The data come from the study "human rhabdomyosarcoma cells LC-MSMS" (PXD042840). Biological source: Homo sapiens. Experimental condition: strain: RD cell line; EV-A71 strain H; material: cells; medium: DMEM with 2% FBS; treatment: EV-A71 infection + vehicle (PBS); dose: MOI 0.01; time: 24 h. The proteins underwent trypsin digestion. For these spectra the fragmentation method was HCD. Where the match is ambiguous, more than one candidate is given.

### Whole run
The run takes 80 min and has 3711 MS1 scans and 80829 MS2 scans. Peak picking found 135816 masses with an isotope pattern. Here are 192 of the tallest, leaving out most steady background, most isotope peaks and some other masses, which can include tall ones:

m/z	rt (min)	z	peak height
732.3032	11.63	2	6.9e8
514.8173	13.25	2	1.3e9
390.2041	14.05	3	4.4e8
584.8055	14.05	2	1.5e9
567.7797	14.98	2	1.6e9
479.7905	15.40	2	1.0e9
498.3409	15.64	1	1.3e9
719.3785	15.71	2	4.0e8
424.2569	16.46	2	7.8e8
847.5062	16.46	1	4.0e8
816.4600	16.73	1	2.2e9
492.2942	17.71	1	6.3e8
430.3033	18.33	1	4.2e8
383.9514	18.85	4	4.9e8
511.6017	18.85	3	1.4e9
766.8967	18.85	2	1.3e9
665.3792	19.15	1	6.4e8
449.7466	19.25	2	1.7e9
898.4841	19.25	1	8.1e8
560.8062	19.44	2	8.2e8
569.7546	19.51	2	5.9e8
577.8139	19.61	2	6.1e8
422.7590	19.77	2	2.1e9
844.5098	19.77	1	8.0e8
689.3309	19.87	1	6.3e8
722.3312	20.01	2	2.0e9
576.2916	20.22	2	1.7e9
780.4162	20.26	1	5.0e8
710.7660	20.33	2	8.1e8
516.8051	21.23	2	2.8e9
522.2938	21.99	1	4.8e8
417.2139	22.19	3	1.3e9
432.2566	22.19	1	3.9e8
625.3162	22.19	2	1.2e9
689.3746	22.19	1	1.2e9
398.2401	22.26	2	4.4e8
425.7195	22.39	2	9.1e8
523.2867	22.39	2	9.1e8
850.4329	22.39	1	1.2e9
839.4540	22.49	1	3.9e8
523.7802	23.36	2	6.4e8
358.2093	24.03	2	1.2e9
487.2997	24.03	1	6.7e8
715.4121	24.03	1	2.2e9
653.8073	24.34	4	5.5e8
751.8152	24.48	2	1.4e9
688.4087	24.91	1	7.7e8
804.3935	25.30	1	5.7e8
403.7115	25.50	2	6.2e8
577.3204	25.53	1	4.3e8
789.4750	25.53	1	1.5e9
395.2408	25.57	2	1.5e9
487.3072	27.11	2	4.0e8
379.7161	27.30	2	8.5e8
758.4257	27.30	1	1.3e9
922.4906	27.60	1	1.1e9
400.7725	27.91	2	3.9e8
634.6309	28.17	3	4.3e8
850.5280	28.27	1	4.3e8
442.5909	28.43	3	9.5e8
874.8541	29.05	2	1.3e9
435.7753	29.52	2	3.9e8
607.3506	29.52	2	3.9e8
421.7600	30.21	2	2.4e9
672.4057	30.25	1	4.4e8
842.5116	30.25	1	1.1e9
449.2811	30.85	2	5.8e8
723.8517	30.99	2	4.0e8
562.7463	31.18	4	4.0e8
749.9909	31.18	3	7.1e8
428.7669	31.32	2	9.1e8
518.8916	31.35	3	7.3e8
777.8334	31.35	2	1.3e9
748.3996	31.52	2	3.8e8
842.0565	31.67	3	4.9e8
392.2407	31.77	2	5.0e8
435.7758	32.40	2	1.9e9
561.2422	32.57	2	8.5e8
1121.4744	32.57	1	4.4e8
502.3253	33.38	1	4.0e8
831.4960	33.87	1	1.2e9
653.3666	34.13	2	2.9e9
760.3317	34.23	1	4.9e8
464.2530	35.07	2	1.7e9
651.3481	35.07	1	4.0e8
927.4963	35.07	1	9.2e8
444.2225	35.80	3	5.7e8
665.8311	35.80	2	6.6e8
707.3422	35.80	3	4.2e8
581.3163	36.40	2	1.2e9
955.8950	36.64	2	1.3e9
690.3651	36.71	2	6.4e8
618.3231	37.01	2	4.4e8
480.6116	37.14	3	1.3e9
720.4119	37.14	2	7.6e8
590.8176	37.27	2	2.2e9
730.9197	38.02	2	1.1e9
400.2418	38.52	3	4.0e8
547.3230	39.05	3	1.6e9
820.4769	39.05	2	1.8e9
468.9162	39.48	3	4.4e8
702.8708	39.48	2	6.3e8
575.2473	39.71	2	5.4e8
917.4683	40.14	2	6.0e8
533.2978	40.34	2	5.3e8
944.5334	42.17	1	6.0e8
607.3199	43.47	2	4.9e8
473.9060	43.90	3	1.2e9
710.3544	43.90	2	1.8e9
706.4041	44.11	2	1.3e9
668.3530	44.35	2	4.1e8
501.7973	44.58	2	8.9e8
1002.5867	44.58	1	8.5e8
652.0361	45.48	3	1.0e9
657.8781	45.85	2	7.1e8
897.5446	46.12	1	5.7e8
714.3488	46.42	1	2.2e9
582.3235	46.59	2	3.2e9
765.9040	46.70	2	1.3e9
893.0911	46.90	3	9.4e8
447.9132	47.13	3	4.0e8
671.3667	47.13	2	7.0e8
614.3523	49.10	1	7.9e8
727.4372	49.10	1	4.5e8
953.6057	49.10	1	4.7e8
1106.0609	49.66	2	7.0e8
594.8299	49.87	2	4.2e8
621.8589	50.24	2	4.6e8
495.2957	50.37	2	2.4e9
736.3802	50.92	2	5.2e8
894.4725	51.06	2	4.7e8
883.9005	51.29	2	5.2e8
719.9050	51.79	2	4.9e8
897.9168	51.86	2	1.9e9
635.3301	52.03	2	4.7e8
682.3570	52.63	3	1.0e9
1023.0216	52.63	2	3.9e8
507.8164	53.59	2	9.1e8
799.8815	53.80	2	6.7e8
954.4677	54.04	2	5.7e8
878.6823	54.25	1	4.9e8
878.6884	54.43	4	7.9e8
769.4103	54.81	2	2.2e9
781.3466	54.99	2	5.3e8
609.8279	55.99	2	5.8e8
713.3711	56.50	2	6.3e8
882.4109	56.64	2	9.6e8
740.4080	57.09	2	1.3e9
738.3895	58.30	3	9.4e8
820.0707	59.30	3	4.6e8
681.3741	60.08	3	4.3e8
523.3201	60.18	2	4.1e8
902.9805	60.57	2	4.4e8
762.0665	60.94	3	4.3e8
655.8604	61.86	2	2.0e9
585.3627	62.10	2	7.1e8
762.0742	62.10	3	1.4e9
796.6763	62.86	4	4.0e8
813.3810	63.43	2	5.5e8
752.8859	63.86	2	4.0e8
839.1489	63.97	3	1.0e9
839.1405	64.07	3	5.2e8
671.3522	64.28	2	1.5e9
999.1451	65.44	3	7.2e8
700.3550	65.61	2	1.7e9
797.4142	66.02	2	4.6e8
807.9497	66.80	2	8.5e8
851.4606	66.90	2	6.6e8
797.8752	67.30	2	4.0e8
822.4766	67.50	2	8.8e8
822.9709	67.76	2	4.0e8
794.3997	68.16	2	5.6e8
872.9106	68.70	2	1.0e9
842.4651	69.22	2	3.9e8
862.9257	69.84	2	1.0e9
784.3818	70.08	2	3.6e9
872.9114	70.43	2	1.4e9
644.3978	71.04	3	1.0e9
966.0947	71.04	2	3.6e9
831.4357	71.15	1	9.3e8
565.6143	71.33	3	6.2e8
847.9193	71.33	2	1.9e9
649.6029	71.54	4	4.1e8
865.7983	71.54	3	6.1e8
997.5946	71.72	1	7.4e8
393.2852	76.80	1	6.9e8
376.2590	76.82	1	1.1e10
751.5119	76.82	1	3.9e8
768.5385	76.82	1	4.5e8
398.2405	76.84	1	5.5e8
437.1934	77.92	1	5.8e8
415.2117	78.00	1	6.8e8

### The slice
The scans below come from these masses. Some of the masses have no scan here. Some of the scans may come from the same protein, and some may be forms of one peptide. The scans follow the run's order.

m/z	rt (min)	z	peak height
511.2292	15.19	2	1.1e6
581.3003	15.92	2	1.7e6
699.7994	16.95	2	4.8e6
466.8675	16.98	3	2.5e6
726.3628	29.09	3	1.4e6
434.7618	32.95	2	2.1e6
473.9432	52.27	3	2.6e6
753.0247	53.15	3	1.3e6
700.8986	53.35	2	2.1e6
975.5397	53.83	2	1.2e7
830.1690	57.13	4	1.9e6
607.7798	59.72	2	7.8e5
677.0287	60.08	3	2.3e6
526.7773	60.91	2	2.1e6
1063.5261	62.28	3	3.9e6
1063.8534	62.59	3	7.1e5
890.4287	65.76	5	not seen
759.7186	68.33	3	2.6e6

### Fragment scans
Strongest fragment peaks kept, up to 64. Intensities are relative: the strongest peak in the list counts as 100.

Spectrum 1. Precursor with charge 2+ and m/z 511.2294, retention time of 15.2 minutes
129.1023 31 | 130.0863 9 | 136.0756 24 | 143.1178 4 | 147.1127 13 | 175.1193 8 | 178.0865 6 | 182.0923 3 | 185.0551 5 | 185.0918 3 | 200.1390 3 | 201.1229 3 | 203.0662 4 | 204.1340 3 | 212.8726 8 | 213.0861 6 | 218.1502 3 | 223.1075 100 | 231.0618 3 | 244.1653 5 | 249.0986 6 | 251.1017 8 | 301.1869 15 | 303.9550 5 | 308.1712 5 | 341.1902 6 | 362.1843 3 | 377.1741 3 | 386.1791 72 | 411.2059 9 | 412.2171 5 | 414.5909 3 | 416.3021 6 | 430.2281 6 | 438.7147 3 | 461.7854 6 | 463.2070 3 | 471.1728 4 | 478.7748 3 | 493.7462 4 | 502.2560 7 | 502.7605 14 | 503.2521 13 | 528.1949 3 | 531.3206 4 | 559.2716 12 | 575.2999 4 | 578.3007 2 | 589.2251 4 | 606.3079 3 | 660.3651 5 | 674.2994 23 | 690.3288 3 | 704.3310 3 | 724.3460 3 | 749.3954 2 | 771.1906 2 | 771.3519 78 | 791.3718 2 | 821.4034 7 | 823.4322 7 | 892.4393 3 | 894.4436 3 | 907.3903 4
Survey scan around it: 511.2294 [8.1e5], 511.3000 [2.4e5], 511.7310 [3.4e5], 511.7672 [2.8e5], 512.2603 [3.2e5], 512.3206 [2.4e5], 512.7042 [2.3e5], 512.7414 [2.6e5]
Putative peptide: SYPDEEGPK
Conf.: confident
Protein: Procollagen galactosyltransferase 1 (COLGALT1, Q8NBJ5)
Identified fragments: 147.1127 (y1) | 244.1653 (y2) | 301.1869 (y3) | 430.2281 (y4) | 559.2716 (y5) | 674.2994 (y6) | 771.3519 (y7) | 386.1791 (y7^2) | 251.1017 (b2) | 129.1023 (y1-H2O) | 130.0863 (y1-NH3) | 412.2171 (y4-H2O) | 377.1741 (y7-H2O^2) | 223.1075 (a2) | 185.0918 (int. PD-CO) | 213.0861 (int. PD) | 471.1728 (int. PDEE) | 528.1949 (int. PDEEG) | 136.0756 (immonium Y)

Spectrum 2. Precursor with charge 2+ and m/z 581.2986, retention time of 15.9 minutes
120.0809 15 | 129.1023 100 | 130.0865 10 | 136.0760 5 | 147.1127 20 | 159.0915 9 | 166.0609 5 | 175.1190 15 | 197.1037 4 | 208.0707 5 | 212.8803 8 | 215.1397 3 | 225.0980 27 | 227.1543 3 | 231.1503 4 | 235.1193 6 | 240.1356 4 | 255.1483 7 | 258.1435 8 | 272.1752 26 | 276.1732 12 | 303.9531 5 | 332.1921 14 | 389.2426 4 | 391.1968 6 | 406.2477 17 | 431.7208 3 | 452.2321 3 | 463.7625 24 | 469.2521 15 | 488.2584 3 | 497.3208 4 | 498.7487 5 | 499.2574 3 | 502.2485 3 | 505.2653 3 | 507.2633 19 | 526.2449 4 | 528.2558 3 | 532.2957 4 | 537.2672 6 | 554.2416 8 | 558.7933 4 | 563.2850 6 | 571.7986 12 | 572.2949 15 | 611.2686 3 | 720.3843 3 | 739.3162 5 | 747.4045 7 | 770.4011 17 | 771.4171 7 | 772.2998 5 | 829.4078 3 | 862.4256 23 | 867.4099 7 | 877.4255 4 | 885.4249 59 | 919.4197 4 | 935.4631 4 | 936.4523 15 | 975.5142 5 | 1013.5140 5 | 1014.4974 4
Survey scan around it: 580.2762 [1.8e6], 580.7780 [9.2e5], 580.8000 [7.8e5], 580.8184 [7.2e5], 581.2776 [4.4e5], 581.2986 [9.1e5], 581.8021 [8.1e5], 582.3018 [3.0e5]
Putative peptide: WLQLETSER
Conf.: fairly confident
Protein: Protein Jumonji (JARID2, Q92833)
Identified fragments: 175.1190 (y1) | 391.1968 (y3) | 862.4256 (y7) | 431.7208 (y7^2) | 975.5142 (y8) | 488.2584 (y8^2) | 771.4171 (b6) | 272.1752 (a2) | 572.2949 (parent-H2O^2) | 159.0915 (immonium W)

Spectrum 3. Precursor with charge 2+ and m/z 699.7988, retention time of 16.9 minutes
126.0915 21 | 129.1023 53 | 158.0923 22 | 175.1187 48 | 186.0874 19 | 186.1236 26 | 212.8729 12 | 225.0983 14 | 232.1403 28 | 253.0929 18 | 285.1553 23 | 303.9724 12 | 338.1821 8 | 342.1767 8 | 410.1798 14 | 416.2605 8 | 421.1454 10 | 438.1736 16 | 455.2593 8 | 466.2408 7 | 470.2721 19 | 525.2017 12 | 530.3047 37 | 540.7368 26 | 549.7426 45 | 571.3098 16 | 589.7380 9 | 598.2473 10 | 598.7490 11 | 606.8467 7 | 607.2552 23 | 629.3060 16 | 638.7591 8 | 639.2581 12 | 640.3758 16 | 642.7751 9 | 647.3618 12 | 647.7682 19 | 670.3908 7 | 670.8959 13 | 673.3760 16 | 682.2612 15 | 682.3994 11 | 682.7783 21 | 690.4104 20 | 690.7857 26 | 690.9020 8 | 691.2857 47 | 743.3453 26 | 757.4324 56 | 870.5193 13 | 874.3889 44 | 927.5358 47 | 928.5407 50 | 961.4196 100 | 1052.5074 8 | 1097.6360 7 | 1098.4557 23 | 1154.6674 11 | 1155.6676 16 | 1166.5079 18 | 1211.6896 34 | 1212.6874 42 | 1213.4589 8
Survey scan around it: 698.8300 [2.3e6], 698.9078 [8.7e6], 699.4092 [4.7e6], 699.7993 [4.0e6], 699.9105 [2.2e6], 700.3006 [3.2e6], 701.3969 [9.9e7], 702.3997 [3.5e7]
Putative peptide: NADHSMNYQYR
Conf.: confident
Protein: Interleukin enhancer-binding factor 3 (ILF3, Q12906)
Identified fragments: 175.1187 (y1) | 338.1821 (y2) | 466.2408 (y3) | 629.3060 (y4) | 743.3453 (y5) | 874.3889 (y6) | 961.4196 (y7) | 549.7426 (y8^2) | 607.2552 (y9^2) | 642.7751 (y10^2) | 186.0874 (b2) | 438.1736 (b4) | 525.2017 (b5) | 540.7368 (y8-H2O^2) | 598.2473 (y9-H2O^2) | 598.7490 (y9-NH3^2) | 421.1454 (b4-NH3) | 158.0923 (a2) | 410.1798 (a4) | 690.7857 (parent-H2O^2) | 691.2857 (parent-NH3^2)

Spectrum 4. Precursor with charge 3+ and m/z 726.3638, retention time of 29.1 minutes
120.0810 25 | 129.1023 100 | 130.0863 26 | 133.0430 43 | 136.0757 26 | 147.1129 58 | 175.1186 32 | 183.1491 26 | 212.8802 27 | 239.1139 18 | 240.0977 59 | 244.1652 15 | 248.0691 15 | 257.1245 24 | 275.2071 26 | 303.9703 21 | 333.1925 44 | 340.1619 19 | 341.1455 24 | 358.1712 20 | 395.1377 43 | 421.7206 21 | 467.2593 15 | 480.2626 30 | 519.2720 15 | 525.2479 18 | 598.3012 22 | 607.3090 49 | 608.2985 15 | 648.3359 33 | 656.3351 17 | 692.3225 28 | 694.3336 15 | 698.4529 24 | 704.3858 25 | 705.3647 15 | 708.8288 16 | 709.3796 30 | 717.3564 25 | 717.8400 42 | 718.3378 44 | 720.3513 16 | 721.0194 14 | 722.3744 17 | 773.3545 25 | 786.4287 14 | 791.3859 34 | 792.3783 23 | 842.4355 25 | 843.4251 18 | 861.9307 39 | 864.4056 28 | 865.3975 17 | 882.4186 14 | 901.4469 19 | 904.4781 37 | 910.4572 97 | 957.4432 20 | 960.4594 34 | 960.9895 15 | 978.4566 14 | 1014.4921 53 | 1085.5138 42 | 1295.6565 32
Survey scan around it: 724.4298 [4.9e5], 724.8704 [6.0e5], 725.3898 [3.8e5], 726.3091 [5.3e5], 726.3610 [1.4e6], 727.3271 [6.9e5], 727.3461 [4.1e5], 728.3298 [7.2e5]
Putative peptide: QQTPPGLC(+57.02)PLAGN(+0.98)SVHEDKK
Conf.: confident
Protein: Oligoribonuclease, mitochondrial (REXO2, Q9Y3B8)
Identified fragments: 147.1129 (y1) | 275.2071 (y2) | 519.2720 (y4) | 656.3351 (y5) | 842.4355 (y7) | 421.7206 (y7^2) | 1014.4921 (y9) | 1085.5138 (y10) | 1295.6565 (y12) | 648.3359 (y12^2) | 861.9307 (y16^2) | 910.4572 (y17^2) | 960.9895 (y18^2) | 257.1245 (b2) | 358.1712 (b3) | 722.3744 (b7) | 882.4186 (b8) | 129.1023 (y1-H2O) | 130.0863 (y1-NH3) | 901.4469 (y17-H2O^2) | 239.1139 (b2-H2O) | 240.0977 (b2-NH3) | 340.1619 (b3-H2O) | 341.1455 (b3-NH3) | 704.3858 (b7-H2O) | 705.3647 (b7-NH3) | 864.4056 (b8-H2O) | 865.3975 (b8-NH3) | 720.3513 (parent-H2O^3) | 525.2479 (int. PPGLC(+57.02)) | 133.0430 (immonium C(cam))

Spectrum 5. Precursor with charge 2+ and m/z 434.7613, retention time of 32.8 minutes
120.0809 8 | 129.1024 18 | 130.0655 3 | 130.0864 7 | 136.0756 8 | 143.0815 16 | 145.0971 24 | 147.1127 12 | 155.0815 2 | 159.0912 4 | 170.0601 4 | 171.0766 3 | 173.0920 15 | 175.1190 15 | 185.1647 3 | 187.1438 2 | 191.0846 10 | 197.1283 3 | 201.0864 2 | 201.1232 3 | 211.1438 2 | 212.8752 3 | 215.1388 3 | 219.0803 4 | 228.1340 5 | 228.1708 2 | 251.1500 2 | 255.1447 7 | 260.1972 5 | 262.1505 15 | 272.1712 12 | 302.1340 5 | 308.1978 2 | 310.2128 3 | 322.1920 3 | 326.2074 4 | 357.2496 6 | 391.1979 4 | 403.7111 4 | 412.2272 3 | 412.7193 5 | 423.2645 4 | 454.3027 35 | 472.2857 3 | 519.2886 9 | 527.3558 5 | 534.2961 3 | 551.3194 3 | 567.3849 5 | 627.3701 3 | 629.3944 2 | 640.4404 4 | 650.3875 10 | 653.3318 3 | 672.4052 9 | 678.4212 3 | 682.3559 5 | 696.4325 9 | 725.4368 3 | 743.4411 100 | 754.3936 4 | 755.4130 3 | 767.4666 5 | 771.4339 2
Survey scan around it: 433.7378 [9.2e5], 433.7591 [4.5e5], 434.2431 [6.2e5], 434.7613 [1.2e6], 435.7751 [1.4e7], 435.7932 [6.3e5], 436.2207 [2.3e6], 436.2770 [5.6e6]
Putative peptide: TAELPPLK
Conf.: confident
Protein: Prostaglandin reductase 1 (PTGR1, Q14914)
Identified fragments: 147.1127 (y1) | 260.1972 (y2) | 357.2496 (y3) | 454.3027 (y4) | 567.3849 (y5) | 696.4325 (y6) | 767.4666 (y7) | 173.0920 (b2) | 302.1340 (b3) | 129.1024 (y1-H2O) | 130.0864 (y1-NH3) | 678.4212 (y6-H2O) | 155.0815 (b2-H2O) | 145.0971 (a2) | 308.1978 (int. LPP)

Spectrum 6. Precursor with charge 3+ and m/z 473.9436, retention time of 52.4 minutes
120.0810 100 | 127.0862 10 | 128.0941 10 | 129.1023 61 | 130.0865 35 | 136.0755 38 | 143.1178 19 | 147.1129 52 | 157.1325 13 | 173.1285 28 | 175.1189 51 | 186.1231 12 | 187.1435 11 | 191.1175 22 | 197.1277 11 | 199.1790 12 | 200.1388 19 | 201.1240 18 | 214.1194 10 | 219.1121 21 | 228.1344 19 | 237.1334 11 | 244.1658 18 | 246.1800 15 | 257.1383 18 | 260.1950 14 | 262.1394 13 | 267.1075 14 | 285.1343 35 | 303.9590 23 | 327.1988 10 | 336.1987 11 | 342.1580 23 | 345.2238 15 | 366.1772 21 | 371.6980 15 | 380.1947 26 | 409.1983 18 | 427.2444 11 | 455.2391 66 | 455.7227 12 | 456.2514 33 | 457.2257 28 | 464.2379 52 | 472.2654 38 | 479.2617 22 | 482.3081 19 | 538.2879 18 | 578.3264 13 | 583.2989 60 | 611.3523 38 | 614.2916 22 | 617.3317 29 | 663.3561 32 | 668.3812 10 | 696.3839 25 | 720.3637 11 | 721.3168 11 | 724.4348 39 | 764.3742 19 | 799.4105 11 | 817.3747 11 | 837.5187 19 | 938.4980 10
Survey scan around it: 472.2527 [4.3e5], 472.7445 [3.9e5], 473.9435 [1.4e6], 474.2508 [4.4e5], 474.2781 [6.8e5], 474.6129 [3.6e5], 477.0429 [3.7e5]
Putative peptide: HFGLQILEHVVK
Conf.: confident
Protein: Exportin-5 (XPO5, Q9HAV4)
Identified fragments: 147.1129 (y1) | 246.1800 (y2) | 173.1285 (y3^2) | 482.3081 (y4) | 611.3523 (y5) | 724.4348 (y6) | 837.5187 (y7) | 285.1343 (b2) | 342.1580 (b3) | 455.2391 (b4) | 583.2989 (b5) | 696.3839 (b6) | 538.2879 (b9^2) | 129.1023 (y1-H2O) | 130.0865 (y1-NH3) | 257.1383 (a2) | 427.2444 (a4) | 366.1772 (int. EHV) | 380.1947 (int. LEH) | 479.2617 (int. LEHV) | 120.0810 (immonium F)

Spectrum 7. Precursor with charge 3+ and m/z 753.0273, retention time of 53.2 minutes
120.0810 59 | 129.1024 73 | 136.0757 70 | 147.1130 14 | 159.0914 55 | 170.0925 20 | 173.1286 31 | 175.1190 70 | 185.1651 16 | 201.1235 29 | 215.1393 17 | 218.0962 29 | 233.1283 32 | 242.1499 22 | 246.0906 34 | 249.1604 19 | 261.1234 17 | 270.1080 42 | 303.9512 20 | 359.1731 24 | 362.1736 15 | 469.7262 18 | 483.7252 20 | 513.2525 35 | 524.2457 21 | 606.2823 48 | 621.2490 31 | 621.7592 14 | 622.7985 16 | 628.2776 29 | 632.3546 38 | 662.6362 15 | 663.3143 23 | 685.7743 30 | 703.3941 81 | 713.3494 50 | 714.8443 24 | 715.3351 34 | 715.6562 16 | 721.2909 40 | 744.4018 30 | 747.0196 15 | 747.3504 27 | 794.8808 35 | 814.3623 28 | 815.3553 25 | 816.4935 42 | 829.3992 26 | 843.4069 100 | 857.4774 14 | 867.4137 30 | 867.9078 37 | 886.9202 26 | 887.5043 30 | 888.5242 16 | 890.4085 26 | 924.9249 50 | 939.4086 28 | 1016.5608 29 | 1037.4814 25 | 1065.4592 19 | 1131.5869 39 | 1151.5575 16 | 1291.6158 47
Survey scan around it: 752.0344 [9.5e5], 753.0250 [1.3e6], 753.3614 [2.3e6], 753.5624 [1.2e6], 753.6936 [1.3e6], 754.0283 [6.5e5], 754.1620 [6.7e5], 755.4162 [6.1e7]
Putative peptide: IGTHN(+0.98)GTFHC(+57.02)DEALAC(+57.02)ALLR
Conf.: confident
Protein: MYG1 exonuclease (MYG1, Q9HB07)
Identified fragments: 175.1190 (y1) | 632.3546 (y5) | 703.3941 (y6) | 887.5043 (y8) | 1016.5608 (y9) | 1131.5869 (y10) | 1291.6158 (y11) | 714.8443 (y12^2) | 867.4137 (y15^2) | 924.9249 (y16^2) | 662.6362 (y17^3) | 524.2457 (b5) | 483.7252 (b9^2) | 621.2490 (b11^2) | 685.7743 (b12^2) | 721.2909 (b13^2) | 747.0196 (parent-H2O^3) | 747.3504 (parent-NH3^3) | 120.0810 (immonium F) | 867.9078 (y15^2 M+1)

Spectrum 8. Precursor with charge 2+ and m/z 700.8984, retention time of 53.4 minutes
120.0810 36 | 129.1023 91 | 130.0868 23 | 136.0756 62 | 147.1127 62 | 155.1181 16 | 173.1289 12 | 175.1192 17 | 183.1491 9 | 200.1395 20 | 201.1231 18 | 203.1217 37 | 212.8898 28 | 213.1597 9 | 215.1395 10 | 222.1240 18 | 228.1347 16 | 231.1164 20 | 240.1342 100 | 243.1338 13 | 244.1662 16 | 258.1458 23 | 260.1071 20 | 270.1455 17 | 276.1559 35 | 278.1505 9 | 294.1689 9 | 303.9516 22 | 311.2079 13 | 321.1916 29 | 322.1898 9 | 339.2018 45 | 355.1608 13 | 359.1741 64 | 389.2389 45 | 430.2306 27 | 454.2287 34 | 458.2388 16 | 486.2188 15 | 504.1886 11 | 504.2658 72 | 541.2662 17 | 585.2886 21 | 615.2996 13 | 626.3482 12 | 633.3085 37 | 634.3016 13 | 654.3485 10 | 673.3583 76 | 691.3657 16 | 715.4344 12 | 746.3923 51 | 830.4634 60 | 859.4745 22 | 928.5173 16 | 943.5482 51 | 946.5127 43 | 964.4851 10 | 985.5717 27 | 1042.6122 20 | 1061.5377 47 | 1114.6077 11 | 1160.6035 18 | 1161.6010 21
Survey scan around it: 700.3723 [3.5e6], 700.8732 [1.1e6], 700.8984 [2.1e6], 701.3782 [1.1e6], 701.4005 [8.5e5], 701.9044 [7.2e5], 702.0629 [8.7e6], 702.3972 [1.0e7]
Putative peptide: VMQVLN(+0.98)ADAIVVK
Conf.: confident
Protein: Staphylococcal nuclease domain-containing protein 1 (SND1, Q7KZF4)
Identified fragments: 147.1127 (y1) | 715.4344 (y7) | 830.4634 (y8) | 943.5482 (y9) | 1042.6122 (y10) | 231.1164 (b2) | 359.1741 (b3) | 458.2388 (b4) | 129.1023 (y1-H2O) | 130.0868 (y1-NH3) | 203.1217 (a2)

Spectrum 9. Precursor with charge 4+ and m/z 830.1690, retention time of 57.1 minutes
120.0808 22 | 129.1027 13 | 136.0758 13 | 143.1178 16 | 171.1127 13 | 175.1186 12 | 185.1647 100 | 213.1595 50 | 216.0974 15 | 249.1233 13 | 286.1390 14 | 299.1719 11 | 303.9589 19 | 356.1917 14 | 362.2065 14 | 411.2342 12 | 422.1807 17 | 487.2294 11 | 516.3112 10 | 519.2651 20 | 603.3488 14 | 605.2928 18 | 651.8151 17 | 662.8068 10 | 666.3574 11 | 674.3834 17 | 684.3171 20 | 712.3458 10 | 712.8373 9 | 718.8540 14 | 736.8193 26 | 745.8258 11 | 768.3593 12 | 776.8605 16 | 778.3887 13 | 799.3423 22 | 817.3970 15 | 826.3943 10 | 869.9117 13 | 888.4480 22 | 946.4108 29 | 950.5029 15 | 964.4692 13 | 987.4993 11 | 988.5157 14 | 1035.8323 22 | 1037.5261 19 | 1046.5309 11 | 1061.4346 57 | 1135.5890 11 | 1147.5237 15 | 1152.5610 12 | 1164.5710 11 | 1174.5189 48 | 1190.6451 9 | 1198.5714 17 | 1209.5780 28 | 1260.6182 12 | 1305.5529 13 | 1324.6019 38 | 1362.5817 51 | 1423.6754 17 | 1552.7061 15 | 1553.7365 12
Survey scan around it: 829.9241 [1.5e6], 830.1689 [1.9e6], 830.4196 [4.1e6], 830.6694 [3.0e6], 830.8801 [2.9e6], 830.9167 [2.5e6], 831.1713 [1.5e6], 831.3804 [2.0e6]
Putative peptide: LVSQTGPVHAPIFTMSVEVDGN(+0.98)SFEASGPSKK
Conf.: fairly confident
Protein: Interleukin enhancer-binding factor 3 (ILF3, Q12906)
Identified fragments: 516.3112 (y5) | 603.3488 (y6) | 674.3834 (y7) | 950.5029 (y9) | 1037.5261 (y10) | 519.2651 (y10^2) | 1152.5610 (y11) | 1209.5780 (y12) | 605.2928 (y12^2) | 1324.6019 (y13) | 662.8068 (y13^2) | 1423.6754 (y14) | 712.3458 (y14^2) | 1552.7061 (y15) | 776.8605 (y15^2) | 826.3943 (y16^2) | 869.9117 (y17^2) | 1164.5710 (y22^2) | 1035.8323 (y30^3) | 213.1595 (b2) | 129.1027 (y1-H2O) | 768.3593 (y15-NH3^2) | 817.3970 (y16-H2O^2) | 666.3574 (b7-NH3) | 988.5157 (b19-H2O^2) | 1046.5309 (b20-NH3^2) | 185.1647 (a2) | 216.0974 (int. SQ) | 249.1233 (int. FT) | 362.2065 (int. IFT) | 120.0808 (immonium F)

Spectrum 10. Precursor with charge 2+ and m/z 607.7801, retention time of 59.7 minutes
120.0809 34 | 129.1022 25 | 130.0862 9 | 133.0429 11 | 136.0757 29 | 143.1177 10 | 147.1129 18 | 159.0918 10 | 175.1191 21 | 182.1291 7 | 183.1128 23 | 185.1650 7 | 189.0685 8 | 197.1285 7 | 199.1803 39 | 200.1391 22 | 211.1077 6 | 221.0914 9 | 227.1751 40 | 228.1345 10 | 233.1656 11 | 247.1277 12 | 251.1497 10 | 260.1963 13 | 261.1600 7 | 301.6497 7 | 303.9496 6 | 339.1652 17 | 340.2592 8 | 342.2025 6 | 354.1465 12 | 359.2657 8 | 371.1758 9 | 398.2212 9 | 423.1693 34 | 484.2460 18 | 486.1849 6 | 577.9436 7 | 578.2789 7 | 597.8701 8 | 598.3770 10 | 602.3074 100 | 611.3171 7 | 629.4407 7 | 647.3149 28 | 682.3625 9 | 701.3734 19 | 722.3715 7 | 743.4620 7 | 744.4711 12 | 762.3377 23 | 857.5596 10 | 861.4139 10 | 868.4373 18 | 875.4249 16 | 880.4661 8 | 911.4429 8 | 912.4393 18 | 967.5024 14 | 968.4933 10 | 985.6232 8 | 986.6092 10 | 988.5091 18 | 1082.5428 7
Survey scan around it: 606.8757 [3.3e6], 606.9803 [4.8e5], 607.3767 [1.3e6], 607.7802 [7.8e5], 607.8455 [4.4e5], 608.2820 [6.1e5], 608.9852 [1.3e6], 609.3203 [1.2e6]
Putative peptide: C(+39.99)PIC(+57.02)VPC(+57.02)GLR
Conf.: tentative
Protein: Exportin-5 (XPO5, Q9HAV4), if the peptide is right
Identified fragments: 175.1191 (y1) | 602.3074 (y5) | 701.3734 (y6) | 861.4139 (y7) | 354.1465 (b3) | 133.0429 (immonium C(cam))

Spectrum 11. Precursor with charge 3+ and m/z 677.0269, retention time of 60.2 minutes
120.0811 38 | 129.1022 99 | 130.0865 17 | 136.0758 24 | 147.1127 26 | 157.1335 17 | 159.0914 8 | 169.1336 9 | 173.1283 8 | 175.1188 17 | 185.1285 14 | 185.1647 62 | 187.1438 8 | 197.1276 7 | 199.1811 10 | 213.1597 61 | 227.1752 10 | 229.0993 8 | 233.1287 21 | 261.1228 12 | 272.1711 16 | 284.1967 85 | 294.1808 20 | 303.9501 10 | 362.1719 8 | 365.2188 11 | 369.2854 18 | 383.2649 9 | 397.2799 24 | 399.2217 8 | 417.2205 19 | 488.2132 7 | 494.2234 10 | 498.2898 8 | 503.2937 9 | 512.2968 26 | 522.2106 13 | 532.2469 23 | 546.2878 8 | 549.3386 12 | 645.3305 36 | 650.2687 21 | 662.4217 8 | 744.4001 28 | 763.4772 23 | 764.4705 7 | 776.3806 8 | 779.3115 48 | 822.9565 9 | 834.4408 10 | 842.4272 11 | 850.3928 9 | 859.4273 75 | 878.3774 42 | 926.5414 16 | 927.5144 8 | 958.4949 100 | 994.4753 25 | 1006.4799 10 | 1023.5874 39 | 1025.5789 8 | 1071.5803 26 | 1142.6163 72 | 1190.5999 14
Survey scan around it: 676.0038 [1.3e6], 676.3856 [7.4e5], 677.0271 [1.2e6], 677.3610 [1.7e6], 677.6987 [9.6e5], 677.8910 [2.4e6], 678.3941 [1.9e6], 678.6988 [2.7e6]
Putative peptide: C(+39.99)LQHQEVKPYTLALAFK
Conf.: leaning
Protein: 5-formyltetrahydrofolate cyclo-ligase (MTHFS, P49914), if the peptide is right
Identified fragments: 147.1127 (y1) | 294.1808 (y2) | 365.2188 (y3) | 549.3386 (y5) | 662.4217 (y6) | 763.4772 (y7) | 926.5414 (y8) | 1023.5874 (y9) | 512.2968 (y9^2) | 822.9565 (y14^2) | 522.2106 (b4) | 650.2687 (b5) | 779.3115 (b6) | 878.3774 (b7) | 1006.4799 (b8) | 776.3806 (b13^2) | 129.1022 (y1-H2O) | 130.0865 (y1-NH3) | 503.2937 (y9-H2O^2) | 859.4273 (b15-H2O^2) | 229.0993 (a2) | 362.1719 (int. PYT) | 546.2878 (int. PYTLA) | 120.0811 (immonium F) | 136.0758 (immonium Y)

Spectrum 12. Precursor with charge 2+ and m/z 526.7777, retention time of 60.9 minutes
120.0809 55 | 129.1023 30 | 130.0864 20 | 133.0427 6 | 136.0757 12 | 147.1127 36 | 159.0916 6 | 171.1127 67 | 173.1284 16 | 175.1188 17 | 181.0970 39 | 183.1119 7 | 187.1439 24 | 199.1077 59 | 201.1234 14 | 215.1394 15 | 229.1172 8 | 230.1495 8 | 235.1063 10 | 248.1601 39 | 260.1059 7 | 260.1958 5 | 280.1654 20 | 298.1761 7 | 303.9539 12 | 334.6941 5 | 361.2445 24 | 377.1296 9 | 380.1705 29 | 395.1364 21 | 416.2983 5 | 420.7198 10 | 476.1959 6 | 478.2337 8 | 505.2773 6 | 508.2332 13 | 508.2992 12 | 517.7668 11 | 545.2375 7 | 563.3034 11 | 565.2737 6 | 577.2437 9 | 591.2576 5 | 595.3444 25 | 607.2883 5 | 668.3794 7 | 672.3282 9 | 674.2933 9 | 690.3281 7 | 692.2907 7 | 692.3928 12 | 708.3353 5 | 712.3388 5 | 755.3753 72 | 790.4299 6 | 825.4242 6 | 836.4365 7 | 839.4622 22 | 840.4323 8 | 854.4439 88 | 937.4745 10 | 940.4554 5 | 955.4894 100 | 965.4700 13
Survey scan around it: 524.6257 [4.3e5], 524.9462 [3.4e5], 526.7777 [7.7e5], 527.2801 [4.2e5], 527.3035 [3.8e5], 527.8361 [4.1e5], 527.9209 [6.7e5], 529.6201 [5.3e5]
Putative peptide: PTVC(+57.02)SFLTK
Conf.: confident
Protein: Zinc finger CCCH-type antiviral protein 1-like (ZC3HAV1L, Q96H79)
Identified fragments: 147.1127 (y1) | 248.1601 (y2) | 361.2445 (y3) | 595.3444 (y5) | 755.3753 (y6) | 854.4439 (y7) | 955.4894 (y8) | 199.1077 (b2) | 298.1761 (b3) | 545.2375 (b5) | 129.1023 (y1-H2O) | 130.0864 (y1-NH3) | 230.1495 (y2-H2O) | 836.4365 (y7-H2O) | 937.4745 (y8-H2O) | 181.0970 (b2-H2O) | 280.1654 (b3-H2O) | 674.2933 (b6-H2O) | 171.1127 (a2) | 517.7668 (parent-H2O^2) | 173.1284 (int. TV-CO) | 183.1119 (int. TV-H2O) | 187.1439 (int. LT-CO) | 201.1234 (int. TV) | 215.1394 (int. LT) | 235.1063 (int. SF) | 260.1059 (int. VC(+57.02)) | 377.1296 (int. C(+57.02)SF-H2O) | 395.1364 (int. C(+57.02)SF) | 120.0809 (immonium F) | 133.0427 (immonium C(cam))

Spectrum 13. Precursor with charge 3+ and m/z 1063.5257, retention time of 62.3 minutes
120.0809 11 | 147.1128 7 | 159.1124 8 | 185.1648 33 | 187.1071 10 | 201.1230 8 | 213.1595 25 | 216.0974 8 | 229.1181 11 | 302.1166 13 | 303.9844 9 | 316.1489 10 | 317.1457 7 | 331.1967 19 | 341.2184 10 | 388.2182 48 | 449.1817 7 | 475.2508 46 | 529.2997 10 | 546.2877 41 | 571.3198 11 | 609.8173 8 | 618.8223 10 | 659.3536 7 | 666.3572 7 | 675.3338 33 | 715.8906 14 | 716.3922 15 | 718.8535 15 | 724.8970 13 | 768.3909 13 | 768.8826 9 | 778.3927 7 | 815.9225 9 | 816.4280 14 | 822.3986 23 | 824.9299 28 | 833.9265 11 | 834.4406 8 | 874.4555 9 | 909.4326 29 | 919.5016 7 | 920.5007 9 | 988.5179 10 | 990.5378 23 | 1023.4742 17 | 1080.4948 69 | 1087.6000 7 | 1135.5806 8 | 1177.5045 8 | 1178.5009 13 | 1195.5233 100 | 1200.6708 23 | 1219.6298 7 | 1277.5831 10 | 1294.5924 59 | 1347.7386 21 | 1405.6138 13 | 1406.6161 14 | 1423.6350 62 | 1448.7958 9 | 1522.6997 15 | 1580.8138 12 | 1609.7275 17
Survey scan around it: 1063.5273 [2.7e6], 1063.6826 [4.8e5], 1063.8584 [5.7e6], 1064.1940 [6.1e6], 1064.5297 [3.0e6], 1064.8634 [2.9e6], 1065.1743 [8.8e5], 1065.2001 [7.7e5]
Relative to scan 9, the neutral mass is about 129.09 Da lighter. Shared peaks include scan 9's b2. Shifted by that mass: scan 9's y11 to 1023.4742 (y10 here), y12 to 1080.4948 (y11 here), y13 to 1195.5233 (y12 here), y14 to 1294.5924 (y13 here), y15 to 1423.6350 (y14 here).
Putative peptide: LVSQTGPVHAPIFTMSVEVDGNSFEASGPSK
Conf.: confident
Protein: Interleukin enhancer-binding factor 3 (ILF3, Q12906)
Identified fragments: 147.1128 (y1) | 331.1967 (y3) | 388.2182 (y4) | 475.2508 (y5) | 546.2877 (y6) | 675.3338 (y7) | 822.3986 (y8) | 909.4326 (y9) | 1023.4742 (y10) | 1080.4948 (y11) | 1195.5233 (y12) | 1294.5924 (y13) | 1423.6350 (y14) | 1522.6997 (y15) | 1609.7275 (y16) | 213.1595 (b2) | 529.2997 (b5) | 919.5016 (b9) | 990.5378 (b10) | 1087.6000 (b11) | 1200.6708 (b12) | 1347.7386 (b13) | 1448.7958 (b14) | 724.8970 (b14^2) | 833.9265 (b16^2) | 1177.5045 (y12-H2O) | 1178.5009 (y12-NH3) | 1405.6138 (y14-H2O) | 1406.6161 (y14-NH3) | 715.8906 (b14-H2O^2) | 716.3922 (b14-NH3^2) | 824.9299 (b16-H2O^2) | 874.4555 (b17-H2O^2) | 988.5179 (b19-H2O^2) | 185.1648 (a2) | 159.1124 (int. VS-CO) | 187.1071 (int. VS) | 201.1230 (int. VE-CO) | 216.0974 (int. SQ) | 229.1181 (int. VE) | 316.1489 (int. SVE) | 317.1457 (int. SQT) | 120.0809 (immonium F) | 920.5007 (b9 M+1)

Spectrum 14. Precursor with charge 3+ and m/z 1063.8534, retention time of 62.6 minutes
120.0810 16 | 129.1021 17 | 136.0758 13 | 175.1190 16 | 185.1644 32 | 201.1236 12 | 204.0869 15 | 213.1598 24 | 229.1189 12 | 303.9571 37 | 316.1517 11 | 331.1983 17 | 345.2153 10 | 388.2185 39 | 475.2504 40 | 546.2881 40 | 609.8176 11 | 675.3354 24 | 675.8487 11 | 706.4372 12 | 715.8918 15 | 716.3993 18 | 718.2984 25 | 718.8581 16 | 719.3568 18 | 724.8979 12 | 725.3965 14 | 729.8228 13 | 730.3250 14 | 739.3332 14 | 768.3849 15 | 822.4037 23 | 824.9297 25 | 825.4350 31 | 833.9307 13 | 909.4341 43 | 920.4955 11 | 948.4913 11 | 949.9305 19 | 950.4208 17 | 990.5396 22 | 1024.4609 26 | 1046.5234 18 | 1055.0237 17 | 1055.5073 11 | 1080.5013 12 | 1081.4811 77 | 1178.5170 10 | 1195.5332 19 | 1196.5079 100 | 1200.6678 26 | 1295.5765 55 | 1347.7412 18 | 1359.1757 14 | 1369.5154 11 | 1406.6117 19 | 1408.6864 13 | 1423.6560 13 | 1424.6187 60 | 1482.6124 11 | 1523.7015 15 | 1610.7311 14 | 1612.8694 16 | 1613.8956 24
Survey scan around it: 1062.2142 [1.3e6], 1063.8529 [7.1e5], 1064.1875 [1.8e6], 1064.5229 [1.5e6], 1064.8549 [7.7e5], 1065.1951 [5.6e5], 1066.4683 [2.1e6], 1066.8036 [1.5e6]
Compared with scan 13, the neutral mass is about 0.98 Da heavier. The peaks in common include scan 13's b16^2, y3, y4, y5, y6, y7, y8 and y9. Shifted by that mass: scan 13's y10 to 1024.4609, y11 to 1081.4811, y12 to 1196.5079, y13 to 1295.5765, y14 to 1424.6187.
Putative peptide: LVSQTGPVHAPIFTMSVEVDGN(+0.98)SFEASGPSK
Conf.: confident
Protein: Interleukin enhancer-binding factor 3 (ILF3, Q12906)
Identified fragments: 331.1983 (y3) | 388.2185 (y4) | 475.2504 (y5) | 546.2881 (y6) | 675.3354 (y7) | 822.4037 (y8) | 909.4341 (y9) | 1024.4609 (y10) | 1081.4811 (y11) | 1196.5079 (y12) | 1295.5765 (y13) | 1424.6187 (y14) | 1523.7015 (y15) | 1610.7311 (y16) | 213.1598 (b2) | 990.5396 (b10) | 1200.6678 (b12) | 1347.7412 (b13) | 724.8979 (b14^2) | 833.9307 (b16^2) | 129.1021 (y1-H2O) | 1406.6117 (y14-H2O) | 715.8918 (b14-H2O^2) | 824.9297 (b16-H2O^2) | 1046.5234 (b20-NH3^2) | 185.1644 (a2) | 201.1236 (int. VE-CO) | 229.1189 (int. VE) | 316.1517 (int. SVE) | 120.0810 (immonium F) | 716.3993 (b14-H2O^2 M+1) | 725.3965 (b14^2 M+1) | 825.4350 (b16-H2O^2 M+1)

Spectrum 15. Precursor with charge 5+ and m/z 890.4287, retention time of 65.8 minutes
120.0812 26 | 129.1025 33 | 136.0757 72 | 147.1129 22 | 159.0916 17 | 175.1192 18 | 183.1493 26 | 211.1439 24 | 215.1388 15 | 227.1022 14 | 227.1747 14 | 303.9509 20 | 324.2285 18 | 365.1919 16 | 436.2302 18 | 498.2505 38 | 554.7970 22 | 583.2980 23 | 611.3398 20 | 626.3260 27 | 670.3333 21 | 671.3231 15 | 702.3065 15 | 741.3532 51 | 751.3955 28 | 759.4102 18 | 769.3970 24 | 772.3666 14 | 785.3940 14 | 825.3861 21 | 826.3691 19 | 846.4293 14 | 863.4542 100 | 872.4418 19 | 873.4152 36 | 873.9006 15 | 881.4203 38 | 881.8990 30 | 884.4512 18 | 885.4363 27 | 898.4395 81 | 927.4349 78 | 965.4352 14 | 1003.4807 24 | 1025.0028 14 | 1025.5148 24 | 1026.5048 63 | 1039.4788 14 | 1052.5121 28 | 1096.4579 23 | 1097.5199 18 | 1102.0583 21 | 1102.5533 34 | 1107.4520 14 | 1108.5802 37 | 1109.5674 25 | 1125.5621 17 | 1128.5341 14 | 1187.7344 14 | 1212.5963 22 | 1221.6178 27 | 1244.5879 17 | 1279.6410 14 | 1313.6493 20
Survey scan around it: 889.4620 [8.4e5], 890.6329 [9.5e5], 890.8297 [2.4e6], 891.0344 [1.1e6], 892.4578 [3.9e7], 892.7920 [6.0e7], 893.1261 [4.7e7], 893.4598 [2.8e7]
Putative peptide: NLHAFSVEPLLIYPTHYTGDDGYVSDTETSVVWN(+0.98)NEHVK
Conf.: fairly confident
Close rivals: NLHAFSVEPLLIYPTHYTGDDGYVSDTETSVVWNN(+0.98)EHVK [doubtful]
Protein: Procollagen galactosyltransferase 1 (COLGALT1, Q8NBJ5)
Identified fragments, taking the likeliest candidate: 147.1129 (y1) | 626.3260 (y5) | 741.3532 (y6) | 927.4349 (y7) | 1026.5048 (y8) | 1125.5621 (y9) | 1212.5963 (y10) | 1313.6493 (y11) | 772.3666 (y13^2) | 873.4152 (y15^2) | 365.1919 (b3) | 436.2302 (b4) | 583.2980 (b5) | 670.3333 (b6) | 769.3970 (b7) | 898.4395 (b8) | 498.2505 (b9^2) | 1108.5802 (b10) | 554.7970 (b10^2) | 611.3398 (b11^2) | 129.1025 (y1-H2O) | 751.3955 (b7-H2O) | 881.4203 (b8-NH3) | 183.1493 (int. PL-CO) | 211.1439 (int. PL) | 227.1022 (int. EP) | 227.1747 (int. LL) | 324.2285 (int. PLL) | 120.0812 (immonium F) | 136.0757 (immonium Y) | 159.0916 (immonium W)

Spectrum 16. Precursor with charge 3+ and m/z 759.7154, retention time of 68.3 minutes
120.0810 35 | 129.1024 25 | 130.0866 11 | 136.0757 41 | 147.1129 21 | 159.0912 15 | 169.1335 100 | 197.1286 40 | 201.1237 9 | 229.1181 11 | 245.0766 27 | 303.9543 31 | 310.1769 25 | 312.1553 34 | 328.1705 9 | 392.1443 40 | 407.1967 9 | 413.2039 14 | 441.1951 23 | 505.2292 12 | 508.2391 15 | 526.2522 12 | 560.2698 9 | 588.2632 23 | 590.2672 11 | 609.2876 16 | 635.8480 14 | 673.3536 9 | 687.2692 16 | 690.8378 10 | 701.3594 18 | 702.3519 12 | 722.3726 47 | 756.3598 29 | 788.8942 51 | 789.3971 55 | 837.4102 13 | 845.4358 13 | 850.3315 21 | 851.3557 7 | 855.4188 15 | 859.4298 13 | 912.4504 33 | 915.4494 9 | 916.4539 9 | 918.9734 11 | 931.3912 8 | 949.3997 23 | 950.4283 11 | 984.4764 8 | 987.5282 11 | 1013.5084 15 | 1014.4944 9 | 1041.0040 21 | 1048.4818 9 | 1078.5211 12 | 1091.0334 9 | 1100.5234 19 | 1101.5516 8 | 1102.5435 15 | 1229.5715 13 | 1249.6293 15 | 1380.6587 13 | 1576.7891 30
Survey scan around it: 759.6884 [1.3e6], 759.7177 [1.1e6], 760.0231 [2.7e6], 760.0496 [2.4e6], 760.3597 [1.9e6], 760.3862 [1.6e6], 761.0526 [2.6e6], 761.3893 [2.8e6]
Putative peptide: PVDEFLPVMFDKHPVSEYK
Conf.: confident
Protein: Procollagen galactosyltransferase 1 (COLGALT1, Q8NBJ5)
Identified fragments: 147.1129 (y1) | 310.1769 (y2) | 526.2522 (y4) | 722.3726 (y6) | 859.4298 (y7) | 987.5282 (y8) | 1102.5435 (y9) | 1249.6293 (y10) | 1380.6587 (y11) | 690.8378 (y11^2) | 1576.7891 (y13) | 788.8942 (y13^2) | 845.4358 (y14^2) | 918.9734 (y15^2) | 1041.0040 (y17^2) | 197.1286 (b2) | 312.1553 (b3) | 441.1951 (b4) | 588.2632 (b5) | 701.3594 (b6) | 984.4764 (b17^2) | 129.1024 (y1-H2O) | 130.0866 (y1-NH3) | 508.2391 (y4-H2O) | 169.1335 (a2) | 413.2039 (a4) | 560.2698 (a5) | 673.3536 (a6) | 245.0766 (int. DE) | 328.1705 (int. PVM) | 392.1443 (int. DEF) | 505.2292 (int. DEFL) | 590.2672 (int. PVMFD) | 120.0810 (immonium F) | 136.0757 (immonium Y) | 789.3971 (y13^2 M+1)

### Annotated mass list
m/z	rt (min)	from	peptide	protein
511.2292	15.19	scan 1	SYPDEEGPK	COLGALT1
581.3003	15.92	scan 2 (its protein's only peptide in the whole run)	WLQLETSER	JARID2 (rests on one peptide)
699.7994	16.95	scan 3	NADHSMNYQYR	ILF3
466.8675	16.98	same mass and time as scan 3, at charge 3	NADHSMNYQYR	ILF3
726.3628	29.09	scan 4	QQTPPGLC(+57.02)PLAGN(+0.98)SVHEDKK	REXO2
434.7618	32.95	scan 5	TAELPPLK	PTGR1
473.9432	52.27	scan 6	HFGLQILEHVVK	XPO5
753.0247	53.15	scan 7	IGTHN(+0.98)GTFHC(+57.02)DEALAC(+57.02)ALLR	MYG1
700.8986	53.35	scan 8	VMQVLN(+0.98)ADAIVVK	SND1
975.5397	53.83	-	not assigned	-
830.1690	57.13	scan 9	LVSQTGPVHAPIFTMSVEVDGN(+0.98)SFEASGPSKK	ILF3
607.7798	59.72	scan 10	C(+39.99)PIC(+57.02)VPC(+57.02)GLR (only a guess)	XPO5, if the peptide is right
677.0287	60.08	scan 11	C(+39.99)LQHQEVKPYTLALAFK (uncertain)	MTHFS, if the peptide is right
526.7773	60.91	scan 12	PTVC(+57.02)SFLTK	ZC3HAV1L
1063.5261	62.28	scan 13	LVSQTGPVHAPIFTMSVEVDGNSFEASGPSK	ILF3
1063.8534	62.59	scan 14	LVSQTGPVHAPIFTMSVEVDGN(+0.98)SFEASGPSK	ILF3
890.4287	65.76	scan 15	NLHAFSVEPLLIYPTHYTGDDGYVSDTETSVVWN(+0.98)NEHVK (site uncertain)	COLGALT1
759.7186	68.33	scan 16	PVDEFLPVMFDKHPVSEYK	COLGALT1

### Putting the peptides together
- Scans 1, 15 and 16: 3 peptides of Procollagen galactosyltransferase 1 (COLGALT1, Q8NBJ5). These scans cover residues 125-133, 520-538 and 545-583 of its 622 residues.
- Scans 3, 9, 13 and 14: 3 peptides of Interleukin enhancer-binding factor 3 (ILF3, Q12906). These scans cover residues 420-451 and 884-894 of its 894 residues.